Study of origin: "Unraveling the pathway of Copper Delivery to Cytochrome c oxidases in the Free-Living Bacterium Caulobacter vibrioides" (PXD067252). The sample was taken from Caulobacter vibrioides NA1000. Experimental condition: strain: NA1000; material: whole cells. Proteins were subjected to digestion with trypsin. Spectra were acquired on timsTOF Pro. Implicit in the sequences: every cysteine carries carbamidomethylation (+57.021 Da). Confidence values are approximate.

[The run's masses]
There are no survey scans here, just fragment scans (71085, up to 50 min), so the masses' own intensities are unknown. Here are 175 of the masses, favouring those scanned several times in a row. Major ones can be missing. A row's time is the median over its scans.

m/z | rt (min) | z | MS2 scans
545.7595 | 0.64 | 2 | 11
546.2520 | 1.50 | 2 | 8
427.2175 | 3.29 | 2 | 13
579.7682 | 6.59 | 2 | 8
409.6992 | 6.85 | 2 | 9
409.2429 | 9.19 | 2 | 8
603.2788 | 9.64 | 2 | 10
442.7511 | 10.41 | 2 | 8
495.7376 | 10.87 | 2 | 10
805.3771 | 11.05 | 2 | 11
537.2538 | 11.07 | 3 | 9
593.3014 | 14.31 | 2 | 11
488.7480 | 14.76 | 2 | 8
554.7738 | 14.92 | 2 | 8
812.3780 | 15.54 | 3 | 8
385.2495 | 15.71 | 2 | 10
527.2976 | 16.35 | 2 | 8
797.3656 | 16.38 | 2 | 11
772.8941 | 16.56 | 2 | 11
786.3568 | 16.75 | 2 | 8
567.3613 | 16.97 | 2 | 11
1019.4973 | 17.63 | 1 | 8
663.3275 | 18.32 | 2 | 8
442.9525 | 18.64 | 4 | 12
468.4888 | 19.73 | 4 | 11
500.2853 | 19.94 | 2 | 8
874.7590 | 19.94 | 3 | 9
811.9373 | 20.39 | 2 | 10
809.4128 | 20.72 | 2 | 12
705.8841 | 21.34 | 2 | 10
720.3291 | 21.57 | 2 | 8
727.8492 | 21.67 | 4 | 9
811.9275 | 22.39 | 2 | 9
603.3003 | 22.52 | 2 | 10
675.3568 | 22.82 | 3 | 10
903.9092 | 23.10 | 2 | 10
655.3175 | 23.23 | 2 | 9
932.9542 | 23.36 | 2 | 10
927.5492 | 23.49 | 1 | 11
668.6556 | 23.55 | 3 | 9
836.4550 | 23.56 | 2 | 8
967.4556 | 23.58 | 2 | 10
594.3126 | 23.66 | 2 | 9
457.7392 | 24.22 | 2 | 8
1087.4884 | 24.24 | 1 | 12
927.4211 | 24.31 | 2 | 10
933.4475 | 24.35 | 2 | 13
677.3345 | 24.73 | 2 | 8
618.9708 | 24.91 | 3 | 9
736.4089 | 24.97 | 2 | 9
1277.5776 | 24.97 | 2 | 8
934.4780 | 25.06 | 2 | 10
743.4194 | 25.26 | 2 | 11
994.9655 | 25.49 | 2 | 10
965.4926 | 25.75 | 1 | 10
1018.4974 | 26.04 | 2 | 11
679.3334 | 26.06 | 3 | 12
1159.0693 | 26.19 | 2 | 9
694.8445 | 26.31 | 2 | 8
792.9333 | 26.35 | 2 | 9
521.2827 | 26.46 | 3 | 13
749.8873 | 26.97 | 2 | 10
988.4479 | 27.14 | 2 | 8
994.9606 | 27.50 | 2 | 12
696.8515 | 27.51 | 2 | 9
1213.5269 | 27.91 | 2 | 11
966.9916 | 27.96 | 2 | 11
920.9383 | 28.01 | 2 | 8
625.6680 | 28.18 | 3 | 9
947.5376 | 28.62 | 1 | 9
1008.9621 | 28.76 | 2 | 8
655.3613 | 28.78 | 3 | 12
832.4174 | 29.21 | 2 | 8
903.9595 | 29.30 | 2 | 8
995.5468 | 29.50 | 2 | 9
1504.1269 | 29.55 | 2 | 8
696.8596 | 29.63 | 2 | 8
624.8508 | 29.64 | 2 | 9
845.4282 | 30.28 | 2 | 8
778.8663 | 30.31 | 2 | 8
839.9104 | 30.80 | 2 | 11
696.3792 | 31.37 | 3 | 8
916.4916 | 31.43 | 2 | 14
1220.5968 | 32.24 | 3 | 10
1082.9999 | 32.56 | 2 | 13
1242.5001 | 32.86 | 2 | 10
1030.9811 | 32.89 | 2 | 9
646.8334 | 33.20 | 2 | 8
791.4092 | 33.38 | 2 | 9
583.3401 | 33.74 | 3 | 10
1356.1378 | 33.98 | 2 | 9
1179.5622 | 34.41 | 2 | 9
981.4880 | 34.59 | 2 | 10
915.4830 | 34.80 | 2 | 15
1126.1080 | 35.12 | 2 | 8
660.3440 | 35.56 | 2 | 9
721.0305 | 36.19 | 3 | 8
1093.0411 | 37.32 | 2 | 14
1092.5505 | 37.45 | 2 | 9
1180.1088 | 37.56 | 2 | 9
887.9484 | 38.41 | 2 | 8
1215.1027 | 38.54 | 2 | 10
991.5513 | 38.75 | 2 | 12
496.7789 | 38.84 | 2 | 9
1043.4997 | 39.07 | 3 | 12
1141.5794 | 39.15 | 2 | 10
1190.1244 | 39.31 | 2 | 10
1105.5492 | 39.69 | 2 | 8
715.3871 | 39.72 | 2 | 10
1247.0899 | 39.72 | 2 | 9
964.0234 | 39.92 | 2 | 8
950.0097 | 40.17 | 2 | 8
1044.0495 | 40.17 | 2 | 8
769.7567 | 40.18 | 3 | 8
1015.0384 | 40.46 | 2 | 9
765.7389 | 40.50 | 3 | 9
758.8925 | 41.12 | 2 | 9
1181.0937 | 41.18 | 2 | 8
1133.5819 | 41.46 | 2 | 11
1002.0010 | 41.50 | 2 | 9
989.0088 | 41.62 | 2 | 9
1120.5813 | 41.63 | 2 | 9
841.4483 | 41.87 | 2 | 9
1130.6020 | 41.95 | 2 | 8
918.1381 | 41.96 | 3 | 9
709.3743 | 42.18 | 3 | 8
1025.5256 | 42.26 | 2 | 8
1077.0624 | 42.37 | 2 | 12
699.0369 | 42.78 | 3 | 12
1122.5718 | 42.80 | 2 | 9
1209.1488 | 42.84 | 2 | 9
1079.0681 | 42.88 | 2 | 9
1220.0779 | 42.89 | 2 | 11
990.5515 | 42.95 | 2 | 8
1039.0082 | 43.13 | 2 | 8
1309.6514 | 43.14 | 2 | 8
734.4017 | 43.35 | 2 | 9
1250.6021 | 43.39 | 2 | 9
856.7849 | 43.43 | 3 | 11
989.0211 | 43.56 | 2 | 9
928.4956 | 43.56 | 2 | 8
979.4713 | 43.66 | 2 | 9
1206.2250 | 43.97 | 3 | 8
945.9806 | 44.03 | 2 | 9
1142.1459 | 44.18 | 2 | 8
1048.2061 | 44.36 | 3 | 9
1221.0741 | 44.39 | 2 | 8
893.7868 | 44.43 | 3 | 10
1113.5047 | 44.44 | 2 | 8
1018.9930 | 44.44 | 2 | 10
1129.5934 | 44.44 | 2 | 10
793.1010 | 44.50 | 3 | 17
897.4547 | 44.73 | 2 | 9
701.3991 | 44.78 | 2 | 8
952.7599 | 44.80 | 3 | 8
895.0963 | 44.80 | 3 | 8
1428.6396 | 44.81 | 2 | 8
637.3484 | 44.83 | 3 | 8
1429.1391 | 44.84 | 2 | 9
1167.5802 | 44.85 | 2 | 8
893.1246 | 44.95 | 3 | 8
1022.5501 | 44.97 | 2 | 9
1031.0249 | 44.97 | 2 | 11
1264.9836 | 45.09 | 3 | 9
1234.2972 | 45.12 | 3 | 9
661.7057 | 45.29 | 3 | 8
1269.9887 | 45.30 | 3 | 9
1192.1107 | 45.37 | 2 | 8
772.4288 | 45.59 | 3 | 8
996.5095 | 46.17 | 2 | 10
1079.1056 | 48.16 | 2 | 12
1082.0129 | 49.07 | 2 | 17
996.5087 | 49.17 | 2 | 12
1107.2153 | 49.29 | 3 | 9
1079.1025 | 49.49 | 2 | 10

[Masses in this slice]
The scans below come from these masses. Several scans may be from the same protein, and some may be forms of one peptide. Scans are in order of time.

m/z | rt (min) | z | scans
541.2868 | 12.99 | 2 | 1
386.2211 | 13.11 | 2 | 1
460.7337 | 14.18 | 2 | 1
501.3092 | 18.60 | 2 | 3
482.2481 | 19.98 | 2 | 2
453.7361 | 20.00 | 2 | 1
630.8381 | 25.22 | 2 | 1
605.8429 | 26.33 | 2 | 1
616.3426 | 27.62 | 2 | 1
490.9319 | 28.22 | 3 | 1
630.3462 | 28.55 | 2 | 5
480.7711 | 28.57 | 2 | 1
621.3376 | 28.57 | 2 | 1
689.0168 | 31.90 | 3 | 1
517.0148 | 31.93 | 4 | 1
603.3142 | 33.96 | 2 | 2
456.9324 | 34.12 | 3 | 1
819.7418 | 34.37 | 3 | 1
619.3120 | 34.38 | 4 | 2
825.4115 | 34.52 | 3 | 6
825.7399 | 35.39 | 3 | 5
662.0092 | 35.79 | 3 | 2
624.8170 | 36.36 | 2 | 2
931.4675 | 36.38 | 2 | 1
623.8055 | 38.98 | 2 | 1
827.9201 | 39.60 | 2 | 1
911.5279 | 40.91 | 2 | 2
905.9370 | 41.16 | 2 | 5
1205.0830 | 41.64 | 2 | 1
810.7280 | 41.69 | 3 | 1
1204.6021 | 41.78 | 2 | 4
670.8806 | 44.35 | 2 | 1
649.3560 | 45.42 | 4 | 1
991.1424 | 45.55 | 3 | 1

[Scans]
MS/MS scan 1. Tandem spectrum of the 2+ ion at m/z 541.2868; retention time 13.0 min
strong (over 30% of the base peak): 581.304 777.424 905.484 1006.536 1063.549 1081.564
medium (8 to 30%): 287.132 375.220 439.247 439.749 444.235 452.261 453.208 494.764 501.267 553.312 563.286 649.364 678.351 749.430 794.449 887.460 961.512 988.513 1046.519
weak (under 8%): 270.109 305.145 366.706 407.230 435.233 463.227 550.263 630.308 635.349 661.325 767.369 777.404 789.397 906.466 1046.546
Ions assigned: 905.48 [b8+], 777.42 [b7+], 1081.56 [precursor+], 581.30 [b5+], 1006.54 [b9+], 452.26 [b4+], 749.43 [a7+], 988.51 [b9-H2O+], 501.27 [y5+], 678.35 [b6+], 494.76 [b9-H2O++], 287.13 [y3-H2O+], 453.21 [int(SVHE)], 444.24 [b8-H2O++], 553.31 [a5+], 305.15 [y3+], 463.23 [int(VHEP)], 767.37 [y7+], 661.33 [b6-NH3+], 435.23 [b4-NH3+], 630.31 [y6+]
ID: KSVHEPVQTG, probability 99%

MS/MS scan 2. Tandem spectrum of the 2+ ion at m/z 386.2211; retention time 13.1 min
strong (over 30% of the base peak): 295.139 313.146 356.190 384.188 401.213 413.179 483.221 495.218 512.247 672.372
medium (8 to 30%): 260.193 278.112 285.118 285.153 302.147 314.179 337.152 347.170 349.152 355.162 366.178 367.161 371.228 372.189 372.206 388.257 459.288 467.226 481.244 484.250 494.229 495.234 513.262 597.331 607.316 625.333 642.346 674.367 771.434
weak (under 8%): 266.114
Ions assigned: 384.19 [b5+], 512.25 [b6+], 672.37 [y7+], 356.19 [a5+], 313.15 [b4+], 495.22 [b6-NH3+], 295.14 [b4-H2O+], 285.12 [int(GS(-h2o)SA)], 771.43 [precursor+], 366.18 [b5-H2O+], 371.23 [y3-NH3+], 484.25 [a6+], 459.29 [y4+], 388.26 [y3+], 625.33 [b7+], 597.33 [y6-H2O+], 607.32 [b7-H2O+], 494.23 [b6-H2O+], 260.19 [y2+]
ID: VGS(-h2o)SAQIK, probability 45%; else VGSS(-h2o)AQIK, probability 45%
Too few site-determining ions to place the modification firmly.

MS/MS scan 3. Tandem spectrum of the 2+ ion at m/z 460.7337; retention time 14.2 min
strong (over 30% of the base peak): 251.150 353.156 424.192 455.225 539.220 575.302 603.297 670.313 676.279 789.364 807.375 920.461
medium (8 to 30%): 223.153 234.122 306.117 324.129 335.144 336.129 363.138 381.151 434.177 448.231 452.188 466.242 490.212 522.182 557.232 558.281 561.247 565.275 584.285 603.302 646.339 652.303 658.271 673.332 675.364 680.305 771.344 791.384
Ions assigned: 807.38 [y7+], 670.31 [y6+], 789.36 [b7+], 353.16 [int(HSQ)], 455.23 [y4+], 424.19 [int(SQHA)], 251.15 [b2+], 575.30 [a5+], 920.46 [precursor+], 335.14 [int(HSQ-H2O)], 490.21 [int(HSQH)], 466.24 [b4+], 448.23 [b4-H2O+], 223.15 [a2+], 652.30 [y6-H2O+], 603.30 [b5+], 452.19 [int(QHAD)], 324.13 [int(HAD)], 565.28 [y5-H2O+]
ID: LHSQHADL, probability 99%

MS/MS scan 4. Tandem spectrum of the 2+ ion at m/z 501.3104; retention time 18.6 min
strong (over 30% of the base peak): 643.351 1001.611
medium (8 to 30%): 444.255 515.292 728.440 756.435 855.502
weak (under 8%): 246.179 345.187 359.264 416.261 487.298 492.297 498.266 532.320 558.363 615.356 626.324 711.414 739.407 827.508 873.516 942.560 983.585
Ions assigned: 1001.61 [precursor+], 643.35 [b6+], 756.44 [b7+], 728.44 [a7+], 515.29 [b5+], 855.50 [b8+], 444.26 [b4+], 827.51 [a8+], 615.36 [a6+], 487.30 [a5+], 416.26 [a4+], 246.18 [y2+], 359.26 [y3+], 492.30 [precursor-H2O++], 626.32 [b6-NH3+], 739.41 [b7-NH3+], 345.19 [b3+], 498.27 [b5-NH3+], 558.36 [y5+]
ID: RSTVAQIVK, probability 99%

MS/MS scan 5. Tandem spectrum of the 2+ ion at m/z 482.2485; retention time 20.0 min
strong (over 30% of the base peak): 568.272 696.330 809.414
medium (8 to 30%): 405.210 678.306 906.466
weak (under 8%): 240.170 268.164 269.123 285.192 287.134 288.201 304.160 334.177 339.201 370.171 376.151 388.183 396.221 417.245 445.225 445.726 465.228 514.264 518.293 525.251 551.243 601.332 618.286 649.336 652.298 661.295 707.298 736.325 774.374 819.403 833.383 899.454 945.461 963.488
Ions assigned: 696.33 [y5+], 568.27 [y4+], 809.41 [y6+], 405.21 [y3+], 906.47 [y7+], 551.24 [y4-NH3+], 963.49 [precursor+], 396.22 [b4+], 240.17 [a3+], 388.18 [y3-NH3+], 268.16 [b3+], 304.16 [y2+], 339.20 [int(PIQ)], 287.13 [y2-NH3+], 445.73 [y7-NH3++ iso1], 445.23 [y7-NH3++]
ID: GPIQYTER, probability 99%

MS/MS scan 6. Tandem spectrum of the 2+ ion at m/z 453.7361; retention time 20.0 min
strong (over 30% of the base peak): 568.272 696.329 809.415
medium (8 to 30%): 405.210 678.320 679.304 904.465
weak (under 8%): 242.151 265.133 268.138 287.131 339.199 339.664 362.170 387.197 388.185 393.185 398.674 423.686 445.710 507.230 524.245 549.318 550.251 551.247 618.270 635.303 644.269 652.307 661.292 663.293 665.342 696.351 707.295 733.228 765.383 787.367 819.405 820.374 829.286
Relative to scan 5, the neutral mass is about 57.02 Da lighter. The peaks in common include that scan's y3+, y4+, y5+ and y6+. Shifted by that mass: that scan's b4+ to 339.20 (b3+ here).
Ions assigned: 696.33 [y5+], 809.42 [y6+], 568.27 [y4+], 679.30 [y5-NH3+], 405.21 [y3+], 678.32 [y5-H2O+], 339.66 [y5-H2O++], 551.25 [y4-NH3+], 339.20 [b3+], 388.19 [y3-NH3+], 242.15 [int(IQ)], 387.20 [y3-H2O+], 287.13 [y2-NH3+]
ID: PIQYTER, probability 99%

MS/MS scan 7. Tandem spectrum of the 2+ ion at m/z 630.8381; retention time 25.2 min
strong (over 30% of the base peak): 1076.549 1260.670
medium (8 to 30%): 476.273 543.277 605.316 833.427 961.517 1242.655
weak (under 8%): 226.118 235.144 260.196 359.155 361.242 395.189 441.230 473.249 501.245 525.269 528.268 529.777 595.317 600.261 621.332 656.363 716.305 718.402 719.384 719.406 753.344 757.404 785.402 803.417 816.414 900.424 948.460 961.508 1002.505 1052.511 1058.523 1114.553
Ions assigned: 1260.67 [precursor+], 1076.55 [y9+], 476.27 [y4+], 833.43 [y7+], 543.28 [b5+], 605.32 [y5+], 961.52 [y8+], 595.32 [y10++], 900.42 [b8+], 718.40 [y6+], 361.24 [y3+], 785.40 [b7+], 525.27 [b5-H2O+], 501.25 [b9++], 1114.55 [b10+], 260.20 [y2+], 816.41 [y7-NH3+], 656.36 [b6+], 1058.52 [y9-H2O+], 359.16 [int(DKD)], 757.40 [a7+], 529.78 [y9-H2O++]
ID: ALDKDLEN(deam)TLK, probability 99%

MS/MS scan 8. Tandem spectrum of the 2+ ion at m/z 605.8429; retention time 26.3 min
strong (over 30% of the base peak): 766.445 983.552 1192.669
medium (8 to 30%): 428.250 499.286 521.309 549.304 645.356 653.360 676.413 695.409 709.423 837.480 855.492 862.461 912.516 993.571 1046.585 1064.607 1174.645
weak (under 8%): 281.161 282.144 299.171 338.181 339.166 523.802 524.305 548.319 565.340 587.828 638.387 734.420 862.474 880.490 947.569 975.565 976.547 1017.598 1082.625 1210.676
Ions assigned: 983.55 [y10+], 912.52 [y9+], 837.48 [y8-H2O+], 855.49 [y8+], 645.36 [y6+], 1064.61 [b11+], 993.57 [b10+], 428.25 [y8++], 549.30 [b6-NH3+], 676.41 [b7-H2O+], 638.39 [int(PIKGEL)], 282.14 [b3-NH3+], 976.55 [b10-NH3+], 1210.68 [precursor+], 548.32 [b6-H2O+], 524.31 [b11-H2O++ iso1], 880.49 [b9+], 975.57 [b10-H2O+], 523.80 [b11-H2O++], 338.18 [b4-H2O+], 281.16 [b3-H2O+], 299.17 [b3+], 1082.63 [y11+], 862.47 [b9-H2O+], 339.17 [b4-NH3+], 734.42 [b8-NH3+]
ID: QVAGPIKGELAQ, probability 99%

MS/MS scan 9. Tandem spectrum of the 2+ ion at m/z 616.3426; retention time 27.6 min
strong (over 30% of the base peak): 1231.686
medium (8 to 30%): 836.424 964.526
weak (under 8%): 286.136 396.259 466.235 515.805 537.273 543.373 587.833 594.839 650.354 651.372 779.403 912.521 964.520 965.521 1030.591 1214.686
Ions assigned: 836.42 [y7+], 965.52 [y8+ iso1], 964.52 [y8+], 779.40 [y6+], 537.27 [y4+], 466.24 [y3+], 396.26 [b4+], 650.35 [y5+], 587.83 [y10++]
ID: GPIKGELAQYR, probability 99%

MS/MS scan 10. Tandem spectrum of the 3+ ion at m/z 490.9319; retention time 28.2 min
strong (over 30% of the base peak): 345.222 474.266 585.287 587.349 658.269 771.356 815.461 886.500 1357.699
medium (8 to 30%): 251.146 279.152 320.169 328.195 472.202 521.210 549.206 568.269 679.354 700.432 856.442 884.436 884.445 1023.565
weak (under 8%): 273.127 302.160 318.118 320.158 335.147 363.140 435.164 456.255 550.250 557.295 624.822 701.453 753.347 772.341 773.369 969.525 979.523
Ions assigned: 771.36 [b7+], 474.27 [y4+], 587.35 [y5+], 815.46 [y7+], 585.29 [b5+], 345.22 [y3+], 1357.70 [y12+], 886.50 [y8+], 856.44 [a8+], 700.43 [y6+], 679.35 [y12++], 884.44 [b8+], 1023.57 [y9+], 251.15 [b2+], 472.20 [int(HS(-h2o)QH)], 568.27 [b5-NH3+], 328.20 [y3-NH3+], 320.17 [b3+], 753.35 [b7-H2O+], 302.16 [b3-H2O+], 979.52 [b9-H2O+], 456.26 [y4-H2O+], 557.30 [a5+], 335.15 [int(HS(-h2o)Q)], 320.16 [b6-NH3++]
ID: LHS(-h2o)QHADLLEGIR, probability 90%

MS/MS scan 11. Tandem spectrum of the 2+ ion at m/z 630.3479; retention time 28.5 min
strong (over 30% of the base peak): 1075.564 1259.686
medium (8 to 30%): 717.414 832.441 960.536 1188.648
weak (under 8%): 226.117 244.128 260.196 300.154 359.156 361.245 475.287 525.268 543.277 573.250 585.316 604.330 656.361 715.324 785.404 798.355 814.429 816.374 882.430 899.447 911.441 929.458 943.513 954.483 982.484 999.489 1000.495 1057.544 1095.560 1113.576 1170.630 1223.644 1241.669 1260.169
Compared with scan 7, this peptide measures about 0.98 Da lighter. Recurring here: scan 7's b5+, b6+, b7+, y2+ and y3+. Shifted by that mass: scan 7's b8+ to 899.45, b10+ to 1113.58, y4+ to 475.29, y5+ to 604.33, y6+ to 717.41.
Ions assigned: 1259.69 [precursor+], 1075.56 [y9+], 832.44 [y7+], 960.54 [y8+], 1188.65 [y10+], 717.41 [y6+], 604.33 [y5+], 543.28 [b5+], 1000.50 [b9+], 475.29 [y4+], 785.40 [b7+], 1057.54 [y9-H2O+], 899.45 [b8+], 982.48 [b9-H2O+], 656.36 [b6+], 1170.63 [y10-H2O+], 943.51 [y8-NH3+], 244.13 [int(DK)], 260.20 [y2+], 300.15 [b3+], 359.16 [int(DKD)], 361.25 [y3+], 525.27 [b5-H2O+], 814.43 [y7-H2O+], 1095.56 [b10-H2O+], 1113.58 [b10+]
ID: ALDKDLENTLK, probability 99%

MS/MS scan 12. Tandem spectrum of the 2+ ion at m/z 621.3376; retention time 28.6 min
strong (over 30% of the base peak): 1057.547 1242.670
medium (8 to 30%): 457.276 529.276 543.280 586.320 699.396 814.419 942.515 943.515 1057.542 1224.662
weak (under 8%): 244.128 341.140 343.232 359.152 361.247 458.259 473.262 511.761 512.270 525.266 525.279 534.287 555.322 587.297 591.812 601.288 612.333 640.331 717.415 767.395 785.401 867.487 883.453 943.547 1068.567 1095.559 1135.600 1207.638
Relative to scan 11, this peptide measures about 18.02 Da lighter. Shared peaks include scan 11's b5+ and b7+. Moved by the same mass: scan 11's b10+ to 1095.56, y3+ to 343.23, y4+ to 457.28, y5+ to 586.32, y6+ to 699.40.
Ions assigned: 1057.55 [y9+], 814.42 [y7+], 543.28 [b5+], 942.52 [y8+], 699.40 [y6+], 586.32 [y5+], 529.28 [y9++], 457.28 [y4+], 1095.56 [b10+], 612.33 [precursor-H2O++], 525.27 [b5-H2O+], 343.23 [y3+], 785.40 [b7+], 767.40 [b7-H2O+], 359.15 [int(DKD)]
ID: ALDKDLENT(-h2o)LK, probability 85%; else something unlisted, probability 15%

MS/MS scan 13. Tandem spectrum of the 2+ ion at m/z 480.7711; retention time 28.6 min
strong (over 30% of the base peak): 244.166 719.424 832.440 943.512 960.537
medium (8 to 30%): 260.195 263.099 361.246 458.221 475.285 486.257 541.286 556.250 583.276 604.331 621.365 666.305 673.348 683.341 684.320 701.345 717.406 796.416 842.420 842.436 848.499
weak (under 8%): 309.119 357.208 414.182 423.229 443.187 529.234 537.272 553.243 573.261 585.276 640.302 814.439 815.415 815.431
Compared with scan 11, this peptide measures about 299.15 Da lighter. Recurring here: scan 11's y2+, y3+, y4+, y5+, y6+ and y7+. Shifted by that mass: that scan's b6+ to 357.21 (b3+ here), b7+ to 486.26 (b4+ here), b9+ to 701.35 (b6+ here), b10+ to 814.44 (b7+ here).
Ions assigned: 832.44 [y7+], 960.54 [precursor+], 604.33 [y5+], 717.41 [y6+], 683.34 [b6-H2O+], 701.35 [b6+], 458.22 [int(LENT)], 684.32 [b6-NH3+], 583.28 [b5-NH3+], 475.29 [y4+], 260.20 [y2+], 673.35 [a6+], 796.42 [b7-H2O+], 486.26 [b4+], 361.25 [y3+], 357.21 [b3+], 815.42 [y7-NH3+], 814.44 [b7+]
ID: KDLENTLK, probability 99%

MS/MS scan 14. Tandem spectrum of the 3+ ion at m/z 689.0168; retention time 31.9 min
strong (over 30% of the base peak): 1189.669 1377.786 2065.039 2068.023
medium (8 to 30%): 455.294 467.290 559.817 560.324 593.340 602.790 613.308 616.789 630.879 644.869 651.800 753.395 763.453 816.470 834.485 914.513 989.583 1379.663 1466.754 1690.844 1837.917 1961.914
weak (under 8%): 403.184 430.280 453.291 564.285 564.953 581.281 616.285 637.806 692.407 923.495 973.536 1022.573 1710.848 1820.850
Ions assigned: 2065.04 [precursor+], 834.49 [y8+], 763.45 [y7+], 593.34 [y5+], 1690.84 [y16+], 1837.92 [y17+], 1466.75 [y14+], 651.80 [b12++], 613.31 [y17+++], 616.79 [b11++ iso1], 616.29 [b11++], 692.41 [y6+], 581.28 [b5-H2O+], 403.18 [int(HGAH)], 430.28 [y4+], 564.29 [y16+++]
ID: LNFSHGAHETHAAVYAAIR, probability 90%

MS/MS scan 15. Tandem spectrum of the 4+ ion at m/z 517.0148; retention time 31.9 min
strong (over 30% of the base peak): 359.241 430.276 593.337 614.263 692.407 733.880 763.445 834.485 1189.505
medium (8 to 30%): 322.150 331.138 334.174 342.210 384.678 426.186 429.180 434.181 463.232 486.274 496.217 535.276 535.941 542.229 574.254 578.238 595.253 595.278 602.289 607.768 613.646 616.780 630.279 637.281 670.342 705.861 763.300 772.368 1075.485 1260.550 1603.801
Same neutral mass as scan 14, at another charge and at about the same time. The peaks in common include scan 14's y4+, y5+, y6+, y7+ and y8+.
Ions assigned: 593.34 [y5+], 834.49 [y8+], 692.41 [y6+], 430.28 [y4+], 763.45 [y7+], 733.88 [y14++], 359.24 [y3+], 1603.80 [y15+], 535.28 [y15+++], 342.21 [y3-NH3+], 334.17 [int(AVY)], 486.27 [y9++], 607.77 [b11-NH3++]
ID: LNFSHGAHETHAAVYAAIR, probability 99%

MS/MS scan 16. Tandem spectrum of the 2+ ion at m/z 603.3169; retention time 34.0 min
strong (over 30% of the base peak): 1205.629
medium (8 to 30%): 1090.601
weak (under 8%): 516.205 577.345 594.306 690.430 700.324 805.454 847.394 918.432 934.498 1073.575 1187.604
Ions assigned: 1205.63 [precursor+], 1090.60 [y9+], 690.43 [y6+], 516.21 [b4+], 577.35 [y5+], 700.32 [b6+], 934.50 [y8+], 594.31 [precursor-H2O++], 1073.58 [y9-NH3+], 805.45 [y7+], 847.39 [b7+], 918.43 [b8+]
ID: DREDLAFALR, probability 99%

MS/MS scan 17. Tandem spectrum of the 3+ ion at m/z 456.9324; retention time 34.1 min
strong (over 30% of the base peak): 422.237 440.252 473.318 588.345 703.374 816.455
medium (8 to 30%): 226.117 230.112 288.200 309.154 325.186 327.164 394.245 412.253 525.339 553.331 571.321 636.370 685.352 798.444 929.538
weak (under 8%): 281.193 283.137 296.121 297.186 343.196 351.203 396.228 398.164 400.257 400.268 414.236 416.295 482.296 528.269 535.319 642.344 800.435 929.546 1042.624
Ions assigned: 703.37 [y6+], 816.46 [y7+], 588.35 [y5+], 473.32 [y4+], 422.24 [b5-H2O+], 440.25 [b5+], 929.54 [y8+], 309.15 [b4-H2O+], 553.33 [b6+], 685.35 [y6-H2O+], 571.32 [y5-NH3+], 525.34 [a6+], 412.25 [a5+], 230.11 [int(GAT)], 798.44 [y7-H2O+], 288.20 [y2+], 636.37 [y12++], 327.16 [b4+], 226.12 [b3+], 535.32 [b6-H2O+], 343.20 [int(GATL)], 416.30 [y3+], 414.24 [int(DGKL)], 1042.62 [y9+]
ID: PGATLLLDDGKLR, probability 99%

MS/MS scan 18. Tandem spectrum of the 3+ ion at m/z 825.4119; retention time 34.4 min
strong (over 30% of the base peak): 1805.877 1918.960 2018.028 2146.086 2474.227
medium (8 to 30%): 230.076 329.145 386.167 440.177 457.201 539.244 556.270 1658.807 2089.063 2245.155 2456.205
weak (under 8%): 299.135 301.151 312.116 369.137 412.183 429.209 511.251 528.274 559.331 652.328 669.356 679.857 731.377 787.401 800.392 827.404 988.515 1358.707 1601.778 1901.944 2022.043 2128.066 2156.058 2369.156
Ions assigned: 2146.09 [y19+], 1918.96 [y16+], 2018.03 [y17+], 1805.88 [y15+], 2474.23 [precursor+], 2089.06 [y18+], 2245.16 [y20+], 1658.81 [y14+], 457.20 [b5+], 556.27 [b6+], 230.08 [b2+], 539.24 [b6-NH3+], 440.18 [b5-NH3+], 386.17 [b4+], 329.15 [b3+], 1358.71 [y11+], 652.33 [b7-NH3+], 429.21 [a5+], 669.36 [b7+], 369.14 [b4-NH3+], 528.27 [a6+], 1601.78 [y13+], 679.86 [y11++], 301.15 [a3+], 2128.07 [y19-H2O+], 988.52 [y8+], 1901.94 [y16-NH3+], 731.38 [y6+], 312.12 [b3-NH3+], 559.33 [y4+]
ID: DNVGAVIFGQDQEIKEGDEVRR, probability 99%

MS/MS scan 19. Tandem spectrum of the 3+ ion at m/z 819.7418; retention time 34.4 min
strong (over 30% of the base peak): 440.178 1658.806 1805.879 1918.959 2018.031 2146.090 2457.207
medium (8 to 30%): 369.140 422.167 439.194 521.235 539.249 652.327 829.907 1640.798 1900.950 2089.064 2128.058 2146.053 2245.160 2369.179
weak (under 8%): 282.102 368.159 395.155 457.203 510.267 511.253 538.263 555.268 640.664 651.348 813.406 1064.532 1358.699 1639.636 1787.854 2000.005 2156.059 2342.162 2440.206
Ions assigned: 1918.96 [y16+], 2018.03 [y17+], 2457.21 [precursor+], 1805.88 [y15+], 2146.09 [y19+], 1658.81 [y14+], 440.18 [b5+], 539.25 [b6+], 2089.06 [y18+], 829.91 [y14++], 2245.16 [y20+], 521.24 [b6-H2O+], 1640.80 [y14-H2O+], 652.33 [b7+], 369.14 [b4+], 2128.06 [y19-H2O+], 1900.95 [y16-H2O+], 422.17 [b5-H2O+], 2000.01 [y17-H2O+], 1358.70 [y11+], 1787.85 [y15-H2O+], 511.25 [a6+], 2342.16 [y21+], 1064.53 [y19-H2O++]
ID: DN(-nh3)VGAVIFGQDQEIKEGDEVRR, probability 40%; else something unlisted, probability 60%

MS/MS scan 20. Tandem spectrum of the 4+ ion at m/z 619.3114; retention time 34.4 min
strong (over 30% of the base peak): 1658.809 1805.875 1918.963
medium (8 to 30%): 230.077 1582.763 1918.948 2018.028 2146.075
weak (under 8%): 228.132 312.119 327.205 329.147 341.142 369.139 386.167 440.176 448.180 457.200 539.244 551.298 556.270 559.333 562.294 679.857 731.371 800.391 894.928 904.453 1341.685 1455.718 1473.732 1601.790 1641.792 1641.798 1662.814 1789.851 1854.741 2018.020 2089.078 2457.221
Same neutral mass as scan 18, in a different charge state and at about the same time. Recurring here: scan 18's y11++, y13+, y14+, y15+, y16+, y17+, y18+ and y19+.
Ions assigned: 1805.88 [y15+], 1658.81 [y14+], 1918.96 [y16+], 2146.08 [y19+], 230.08 [b2+], 2018.03 [y17+], 440.18 [b5-NH3+], 1601.79 [y13+], 1473.73 [y12+], 329.15 [b3+], 679.86 [y11++], 228.13 [int(VGA)], 369.14 [b4-NH3+], 539.24 [b6-NH3+], 386.17 [b4+], 2089.08 [y18+], 559.33 [y4+], 894.93 [y15-NH3++], 457.20 [b5+], 1455.72 [y12-H2O+], 556.27 [b6+], 312.12 [b3-NH3+], 1641.79 [y14-NH3+], 327.21 [int(VGAV)], 731.37 [y6+], 1341.69 [y11-NH3+], 551.30 [y9++], 448.18 [int(FGQD)]
ID: DNVGAVIFGQDQEIKEGDEVRR, probability 98%

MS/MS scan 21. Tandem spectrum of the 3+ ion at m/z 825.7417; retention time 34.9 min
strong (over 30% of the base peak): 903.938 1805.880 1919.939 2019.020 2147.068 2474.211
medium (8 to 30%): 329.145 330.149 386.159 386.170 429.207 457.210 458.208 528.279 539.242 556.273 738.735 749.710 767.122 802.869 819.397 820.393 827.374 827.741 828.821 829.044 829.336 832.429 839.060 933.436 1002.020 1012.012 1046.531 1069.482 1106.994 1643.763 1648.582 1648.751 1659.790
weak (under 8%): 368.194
Ions assigned: 2147.07 [y19+], 1919.94 [y16+], 2019.02 [y17+], 903.94 [y15++], 386.17 [b4+], 1659.79 [y14+], 556.27 [b6+], 457.21 [b5+], 429.21 [a5+], 329.15 [b3+], 539.24 [b6-NH3+], 528.28 [a6+]
ID: DNVGAVIFGQDQ(deam)EIKEGDEVRR, probability 40%; else DNVGAVIFGQ(deam)DQEIKEGDEVRR, probability 40%; else something unlisted, probability 20%
Too few site-determining ions to place the modification firmly.

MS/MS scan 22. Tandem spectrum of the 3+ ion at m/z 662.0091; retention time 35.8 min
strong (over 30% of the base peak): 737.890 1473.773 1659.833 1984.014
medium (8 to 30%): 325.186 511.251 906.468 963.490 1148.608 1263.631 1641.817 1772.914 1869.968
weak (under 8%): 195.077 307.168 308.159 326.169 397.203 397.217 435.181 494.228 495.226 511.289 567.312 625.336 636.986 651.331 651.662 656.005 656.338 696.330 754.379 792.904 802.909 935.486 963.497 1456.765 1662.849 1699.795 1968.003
Ions assigned: 1984.01 [precursor+], 1473.77 [y13+], 1659.83 [y15+], 1869.97 [y17+], 511.25 [b5+], 1148.61 [y10+], 1772.91 [y16+], 963.49 [y8+], 906.47 [y7+], 1263.63 [y11+], 325.19 [b3+], 1641.82 [y15-H2O+], 656.34 [precursor-NH3+++], 511.29 [int(PIDGK)], 1662.85 [b16-H2O+], 308.16 [b3-NH3+], 696.33 [y5+], 326.17 [int(PID)], 792.90 [y14-H2O++], 195.08 [b2-NH3+], 494.23 [b5-NH3+], 935.49 [y17++], 656.01 [precursor-H2O+++]
ID: NPLGEPIDGKGPIQYTER, probability 99%

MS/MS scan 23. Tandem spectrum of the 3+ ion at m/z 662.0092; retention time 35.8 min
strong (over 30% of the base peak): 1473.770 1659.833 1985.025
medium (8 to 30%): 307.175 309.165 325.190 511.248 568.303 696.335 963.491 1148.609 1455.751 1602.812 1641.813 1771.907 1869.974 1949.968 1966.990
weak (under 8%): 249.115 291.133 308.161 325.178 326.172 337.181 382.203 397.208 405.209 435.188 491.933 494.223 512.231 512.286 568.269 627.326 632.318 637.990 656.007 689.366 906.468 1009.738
Same precursor as scan 22 and at about the same time. The peaks in common include scan 22's b5+, y5+, y7+, y8+, y10+, y13+, y15+ and y17+.
Ions assigned: 1473.77 [y13+], 1659.83 [y15+], 1869.97 [y17+], 696.34 [y5+], 325.19 [b3+], 963.49 [y8+], 1148.61 [y10+], 1602.81 [y14+], 1641.81 [y15-H2O+], 307.18 [b3-H2O+], 1455.75 [y13-H2O+], 511.25 [b5+], 568.27 [y4+], 308.16 [b3-NH3+], 906.47 [y7+], 397.21 [int(PLGE)], 632.32 [y11++], 656.01 [precursor-H2O+++], 326.17 [int(PID)], 494.22 [b5-NH3+], 382.20 [b4+], 405.21 [y3+]
ID: NPLGEPIDGKGPIQYTER, probability 99%

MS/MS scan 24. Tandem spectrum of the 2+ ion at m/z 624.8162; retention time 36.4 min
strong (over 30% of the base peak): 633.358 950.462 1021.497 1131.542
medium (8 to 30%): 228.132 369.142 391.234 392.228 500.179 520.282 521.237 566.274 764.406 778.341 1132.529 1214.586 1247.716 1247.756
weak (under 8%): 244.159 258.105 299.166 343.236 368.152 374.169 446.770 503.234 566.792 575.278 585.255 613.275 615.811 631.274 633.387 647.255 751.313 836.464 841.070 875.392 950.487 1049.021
Ions assigned: 1021.50 [y9+], 1131.54 [y10-H2O+], 633.36 [y5+], 950.46 [y8+], 391.23 [y3+], 566.27 [y10-H2O++], 1132.53 [y10-NH3+], 764.41 [y6+], 520.28 [y4+], 521.24 [int(MLEF)], 228.13 [b2+], 299.17 [b3+], 258.11 [int(AGE)], 575.28 [y10++], 615.81 [precursor-H2O++], 374.17 [int(EML)]
ID: VQAGEMLEFPK, probability 99%

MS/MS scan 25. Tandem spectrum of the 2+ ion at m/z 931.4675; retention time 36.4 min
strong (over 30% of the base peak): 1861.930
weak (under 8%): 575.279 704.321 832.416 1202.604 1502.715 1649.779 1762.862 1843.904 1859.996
Ions assigned: 1861.93 [precursor+], 1649.78 [y14+], 704.32 [y6+], 1502.72 [y13+], 832.42 [y7+], 575.28 [y5+], 1202.60 [y10+], 1762.86 [y15+]
ID: VIFGQDQEIKEGDEVR, probability 90%

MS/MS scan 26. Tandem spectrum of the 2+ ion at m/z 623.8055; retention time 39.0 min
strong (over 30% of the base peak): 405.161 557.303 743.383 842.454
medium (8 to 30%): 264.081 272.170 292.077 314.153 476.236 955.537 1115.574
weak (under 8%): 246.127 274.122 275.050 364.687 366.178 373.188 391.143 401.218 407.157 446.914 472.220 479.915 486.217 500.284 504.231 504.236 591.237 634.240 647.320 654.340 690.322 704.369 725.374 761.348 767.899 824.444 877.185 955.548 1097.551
Ions assigned: 743.38 [y6+], 557.30 [y5+], 842.45 [y7+], 405.16 [b3+], 292.08 [b2+], 955.54 [y8+], 272.17 [y2+], 264.08 [a2+], 1115.57 [y9+], 476.24 [a4+], 373.19 [int(CLV)], 500.28 [y4+], 1097.55 [y9-H2O+], 401.22 [y3+], 690.32 [b5+], 274.12 [int(CL)], 725.37 [y6-H2O+], 486.22 [b4-H2O+], 246.13 [int(CL-CO)], 504.23 [b4+], 824.44 [y7-H2O+], 472.22 [int(WGVE)]
ID: MCLVWGVEPR, probability 99%

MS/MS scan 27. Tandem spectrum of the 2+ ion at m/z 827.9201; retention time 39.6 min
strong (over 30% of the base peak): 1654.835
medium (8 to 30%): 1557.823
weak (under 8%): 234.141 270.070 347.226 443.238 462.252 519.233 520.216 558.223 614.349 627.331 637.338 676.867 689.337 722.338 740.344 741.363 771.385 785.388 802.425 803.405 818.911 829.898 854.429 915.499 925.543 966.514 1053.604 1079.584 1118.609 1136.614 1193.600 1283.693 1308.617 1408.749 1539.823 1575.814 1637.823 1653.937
Ions assigned: 1654.84 [precursor+], 1557.82 [y14+], 519.23 [b5+], 462.25 [y4+], 637.34 [y11++], 1136.61 [y10+], 689.34 [b7+], 802.43 [b8+], 740.34 [y6+], 347.23 [y3+], 1539.82 [y14-H2O+], 915.50 [b9+], 722.34 [y6-H2O+], 966.51 [y8+], 234.14 [y2+], 1308.62 [b12+], 818.91 [precursor-H2O++], 1118.61 [y10-H2O+], 1193.60 [b11+], 785.39 [b8-NH3+], 1079.58 [y9+]
ID: D(-h2o)NGLHGLIIYDDLSK, probability 90%

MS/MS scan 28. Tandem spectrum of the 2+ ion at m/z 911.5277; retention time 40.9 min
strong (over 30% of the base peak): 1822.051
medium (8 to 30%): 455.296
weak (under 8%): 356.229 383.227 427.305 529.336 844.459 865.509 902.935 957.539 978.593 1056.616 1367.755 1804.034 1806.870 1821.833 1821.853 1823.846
Ions assigned: 1822.05 [precursor+], 455.30 [b5+], 844.46 [y8+], 978.59 [b10+], 356.23 [b4+], 427.31 [a5+], 529.34 [y5+], 1367.76 [y13+], 957.54 [y9+], 1056.62 [y10+], 865.51 [b9+], 383.23 [int(PLTA)]
ID: KGVAVPDVVIPMSPLTAK, probability 90%

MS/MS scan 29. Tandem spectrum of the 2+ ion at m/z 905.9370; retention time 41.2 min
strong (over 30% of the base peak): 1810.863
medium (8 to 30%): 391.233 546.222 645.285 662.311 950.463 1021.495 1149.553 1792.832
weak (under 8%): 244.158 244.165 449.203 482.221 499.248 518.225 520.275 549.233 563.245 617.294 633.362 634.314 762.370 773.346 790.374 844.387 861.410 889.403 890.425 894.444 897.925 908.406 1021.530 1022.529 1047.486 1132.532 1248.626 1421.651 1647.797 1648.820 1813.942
Relative to scan 24, the neutral mass is about 562.24 Da heavier. The peaks in common include scan 24's y3+, y4+, y5+, y8+ and y9+. Shifted by that mass: that scan's b2+ to 790.37 (b7+ here), b3+ to 861.41 (b8+ here).
Ions assigned: 1810.86 [precursor+], 1149.55 [y10+], 546.22 [b5-NH3+], 950.46 [y8+], 1021.50 [y9+], 645.29 [b6-NH3+], 662.31 [b6+], 391.23 [y3+], 563.25 [b5+], 634.31 [a6+], 861.41 [b8+], 449.20 [b4+], 1132.53 [y10-NH3+], 790.37 [b7+], 773.35 [b7-NH3+], 520.28 [y4+], 844.39 [b8-NH3+], 1248.63 [y11+], 633.36 [y5+], 244.17 [y2+], 1047.49 [b10+], 1647.80 [y15+]
ID: YGLDNVQAGEMLEFPK, probability 99%

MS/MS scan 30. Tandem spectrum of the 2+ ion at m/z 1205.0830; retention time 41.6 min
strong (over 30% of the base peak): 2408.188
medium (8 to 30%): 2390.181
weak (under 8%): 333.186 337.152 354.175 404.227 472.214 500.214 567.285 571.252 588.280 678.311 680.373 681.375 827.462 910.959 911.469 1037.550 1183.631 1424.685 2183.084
Ions assigned: 2408.19 [precursor+], 571.25 [b5-NH3+], 567.29 [y5+], 500.21 [b4-NH3+], 588.28 [b5+], 333.19 [y3+], 354.18 [b3+], 681.38 [y6+ iso1], 680.37 [y6+], 910.96 [y16++], 2183.08 [y19+], 337.15 [b3-NH3+], 404.23 [y4+], 1424.69 [y12+]
ID: QPQYAPLSVEEQVCVIYAGTR as its M+1 isotope, probability 85%; else something unlisted, probability 15%

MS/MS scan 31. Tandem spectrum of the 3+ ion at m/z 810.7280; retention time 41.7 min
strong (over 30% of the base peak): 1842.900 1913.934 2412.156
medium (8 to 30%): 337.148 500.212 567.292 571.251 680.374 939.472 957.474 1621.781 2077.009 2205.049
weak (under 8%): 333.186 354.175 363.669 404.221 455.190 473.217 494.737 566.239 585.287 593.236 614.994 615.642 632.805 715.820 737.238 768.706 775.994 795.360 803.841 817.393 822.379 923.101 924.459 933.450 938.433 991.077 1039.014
Ions assigned: 1842.90 [y16+], 1913.93 [y17+], 571.25 [b5-NH3+], 567.29 [y5+], 337.15 [b3-NH3+], 500.21 [b4-NH3+], 957.47 [y17++], 939.47 [y8+], 2077.01 [y18+], 2205.05 [y19+], 680.37 [y6+], 1039.01 [y18++], 404.22 [y4+], 333.19 [y3+], 354.18 [b3+]
ID: QPQYAPLSVEEQVCVIYAGTR with a sodium ion in place of a proton (+21.982 Da) (unlocalised), probability 40%; else something unlisted, probability 60%

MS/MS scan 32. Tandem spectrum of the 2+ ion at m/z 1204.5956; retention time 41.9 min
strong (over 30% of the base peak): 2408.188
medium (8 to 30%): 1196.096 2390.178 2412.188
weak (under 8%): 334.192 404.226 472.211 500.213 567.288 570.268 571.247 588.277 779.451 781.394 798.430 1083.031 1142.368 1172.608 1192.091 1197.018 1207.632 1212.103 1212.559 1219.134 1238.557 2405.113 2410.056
Ions assigned: 2408.19 [precursor+], 1196.10 [precursor-NH3++], 567.29 [y5+], 571.25 [b5-NH3+], 500.21 [b4-NH3+], 570.27 [b5-H2O+], 404.23 [y4+], 588.28 [b5+], 781.39 [b7-NH3+], 779.45 [y7+], 798.43 [b7+], 1083.03 [y19-H2O++]
ID: QPQYAPLSVEEQVCVIYAGTR, probability 90%

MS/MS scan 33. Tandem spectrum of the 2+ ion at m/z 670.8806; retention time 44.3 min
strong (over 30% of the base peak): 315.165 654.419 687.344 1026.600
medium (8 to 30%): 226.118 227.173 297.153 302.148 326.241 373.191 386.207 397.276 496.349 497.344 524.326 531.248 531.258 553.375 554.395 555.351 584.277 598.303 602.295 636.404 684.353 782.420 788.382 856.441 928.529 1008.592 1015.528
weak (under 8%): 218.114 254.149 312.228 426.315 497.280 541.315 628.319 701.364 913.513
Ions assigned: 315.17 [y4+], 687.34 [y8+], 1026.60 [b11+], 654.42 [b7+], 636.40 [b7-H2O+], 496.35 [b5+], 553.38 [b6+], 1008.59 [b11-H2O+], 386.21 [y5+], 227.17 [b2+], 788.38 [y9+], 302.15 [int(PFG)], 326.24 [b3+], 297.15 [y4-H2O+], 226.12 [int(GAP)], 1015.53 [y12+], 312.23 [int(LVV)], 218.11 [y3+]
ID: LLVVAGTPFGAPGAA, probability 99%

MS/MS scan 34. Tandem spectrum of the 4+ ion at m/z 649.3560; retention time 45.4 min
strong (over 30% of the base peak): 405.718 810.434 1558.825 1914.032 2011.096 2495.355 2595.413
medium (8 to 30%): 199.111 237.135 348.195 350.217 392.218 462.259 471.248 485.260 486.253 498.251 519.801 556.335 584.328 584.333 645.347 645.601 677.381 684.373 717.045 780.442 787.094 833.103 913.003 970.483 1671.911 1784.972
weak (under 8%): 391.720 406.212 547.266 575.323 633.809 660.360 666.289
Ions assigned: 2495.36 [y23+], 1558.83 [y15+], 2011.10 [y19+], 405.72 [b7++], 810.43 [b7+], 1914.03 [y18+], 1671.91 [y16+], 350.22 [b3+], 237.14 [b2+], 584.33 [b5+], 485.26 [int(HLPH)], 1784.97 [y17+], 556.34 [a5+], 462.26 [b8++], 660.36 [y6+], 547.27 [y5+]
ID: VHLPHPEILTAMRPGATLLLDDGK, probability 90%

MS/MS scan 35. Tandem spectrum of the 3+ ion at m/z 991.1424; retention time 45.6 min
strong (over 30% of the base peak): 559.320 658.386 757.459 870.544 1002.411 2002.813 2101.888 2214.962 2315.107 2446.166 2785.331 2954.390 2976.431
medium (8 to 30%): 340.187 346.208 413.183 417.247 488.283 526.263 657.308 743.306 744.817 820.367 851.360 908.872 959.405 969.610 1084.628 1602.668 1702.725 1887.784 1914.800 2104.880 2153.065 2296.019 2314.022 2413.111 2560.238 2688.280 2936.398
Ions assigned: 2785.33 [y27+], 658.39 [y8+], 870.54 [y10+], 2315.11 [y23+], 757.46 [y9+], 2101.89 [b18+], 2002.81 [b17+], 2214.96 [b19+], 559.32 [y7+], 2446.17 [y24+], 2314.02 [b20+], 340.19 [int(PEL)], 908.87 [b15++], 526.26 [b4+], 1887.78 [b16+], 413.18 [b3+], 488.28 [y6+], 851.36 [b14++], 2688.28 [y26+], 2296.02 [b20-H2O+], 657.31 [b5+], 1602.67 [b13+], 417.25 [y5+], 346.21 [y4+], 1084.63 [y12+], 969.61 [y11+], 2413.11 [b21+], 820.37 [b6+]
ID: WPELMYAEQSHDDVDADVLVVAAAGAAK, probability 99%

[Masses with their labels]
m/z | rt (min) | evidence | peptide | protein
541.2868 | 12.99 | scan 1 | KSVHEPVQTG | atpA
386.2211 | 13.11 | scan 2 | VGS(-h2o)SAQIK (site uncertain) | atpA
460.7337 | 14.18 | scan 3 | LHSQHADL | atpA
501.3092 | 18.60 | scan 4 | RSTVAQIVK | atpA
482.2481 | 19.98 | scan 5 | GPIQYTER | atpA
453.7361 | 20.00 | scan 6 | PIQYTER | atpA
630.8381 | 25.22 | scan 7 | ALDKDLEN(deam)TLK | atpA
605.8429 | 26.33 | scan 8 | QVAGPIKGELAQ | atpA
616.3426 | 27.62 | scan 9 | GPIKGELAQYR | atpA
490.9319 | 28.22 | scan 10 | LHS(-h2o)QHADLLEGIR | atpA
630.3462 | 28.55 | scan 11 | ALDKDLENTLK | atpA
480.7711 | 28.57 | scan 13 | KDLENTLK | atpA
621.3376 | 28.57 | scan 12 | ALDKDLENT(-h2o)LK | atpA
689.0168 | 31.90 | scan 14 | LNFSHGAHETHAAVYAAIR | Pyruvate kinase (A0A0H3C915)
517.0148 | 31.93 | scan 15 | LNFSHGAHETHAAVYAAIR | Pyruvate kinase (A0A0H3C915)
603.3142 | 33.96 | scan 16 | DREDLAFALR | Pyruvate kinase (A0A0H3C915)
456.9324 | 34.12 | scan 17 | PGATLLLDDGKLR | Pyruvate kinase (A0A0H3C915)
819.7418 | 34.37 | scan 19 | DN(-nh3)VGAVIFGQDQEIKEGDEVRR (only a guess) | atpA, if the peptide is right
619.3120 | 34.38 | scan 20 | DNVGAVIFGQDQEIKEGDEVRR | atpA
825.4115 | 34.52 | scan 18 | DNVGAVIFGQDQEIKEGDEVRR | atpA
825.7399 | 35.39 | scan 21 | DNVGAVIFGQDQ(deam)EIKEGDEVRR (only a guess) | atpA, if the peptide is right
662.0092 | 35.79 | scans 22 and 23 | NPLGEPIDGKGPIQYTER | atpA
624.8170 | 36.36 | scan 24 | VQAGEMLEFPK | atpA
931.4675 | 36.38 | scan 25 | VIFGQDQEIKEGDEVR | atpA
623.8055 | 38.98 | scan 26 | MCLVWGVEPR | Pyruvate kinase (A0A0H3C915)
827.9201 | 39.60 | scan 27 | D(-h2o)NGLHGLIIYDDLSK | atpA
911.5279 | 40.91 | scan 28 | KGVAVPDVVIPMSPLTAK | Pyruvate kinase (A0A0H3C915)
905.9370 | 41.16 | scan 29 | YGLDNVQAGEMLEFPK | atpA
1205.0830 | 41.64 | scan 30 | QPQYAPLSVEEQVCVIYAGTR as its M+1 isotope | atpA
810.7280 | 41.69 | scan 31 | QPQYAPLSVEEQVCVIYAGTR with a sodium ion in place of a proton (+21.982 Da); the site is not settled (only a guess) | atpA, if the peptide is right
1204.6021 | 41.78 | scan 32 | QPQYAPLSVEEQVCVIYAGTR | atpA
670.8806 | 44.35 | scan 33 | LLVVAGTPFGAPGAA | Pyruvate kinase (A0A0H3C915)
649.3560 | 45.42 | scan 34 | VHLPHPEILTAMRPGATLLLDDGK | Pyruvate kinase (A0A0H3C915)
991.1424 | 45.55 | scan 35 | WPELMYAEQSHDDVDADVLVVAAAGAAK | Pyruvate kinase (A0A0H3C915)

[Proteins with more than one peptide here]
- Scans 1, 2, 3, 4, 5, 6, 7, 8, 9, 10, 11, 12, 13, 18, 20, 22, 23, 24, 25, 27, 29, 30 and 32: 18 peptides of ATP synthase subunit alpha (atpA, B8H5I2). These scans cover residues 42-57, 70-91, 110-127, 141-150, 211-219, 260-274, 375-382, 386-399, 431-451, 473-485 and 489-499 of its 510 residues. Scans 19, 21 and 31 may belong here too.
- Scans 14, 15, 16, 17, 26, 28, 33, 34 and 35: 8 peptides of Pyruvate kinase (CCNA_02130, A0A0H3C915). These scans cover residues 36-54, 107-132, 157-184, 338-365, 407-416 and 447-461 of its 476 residues.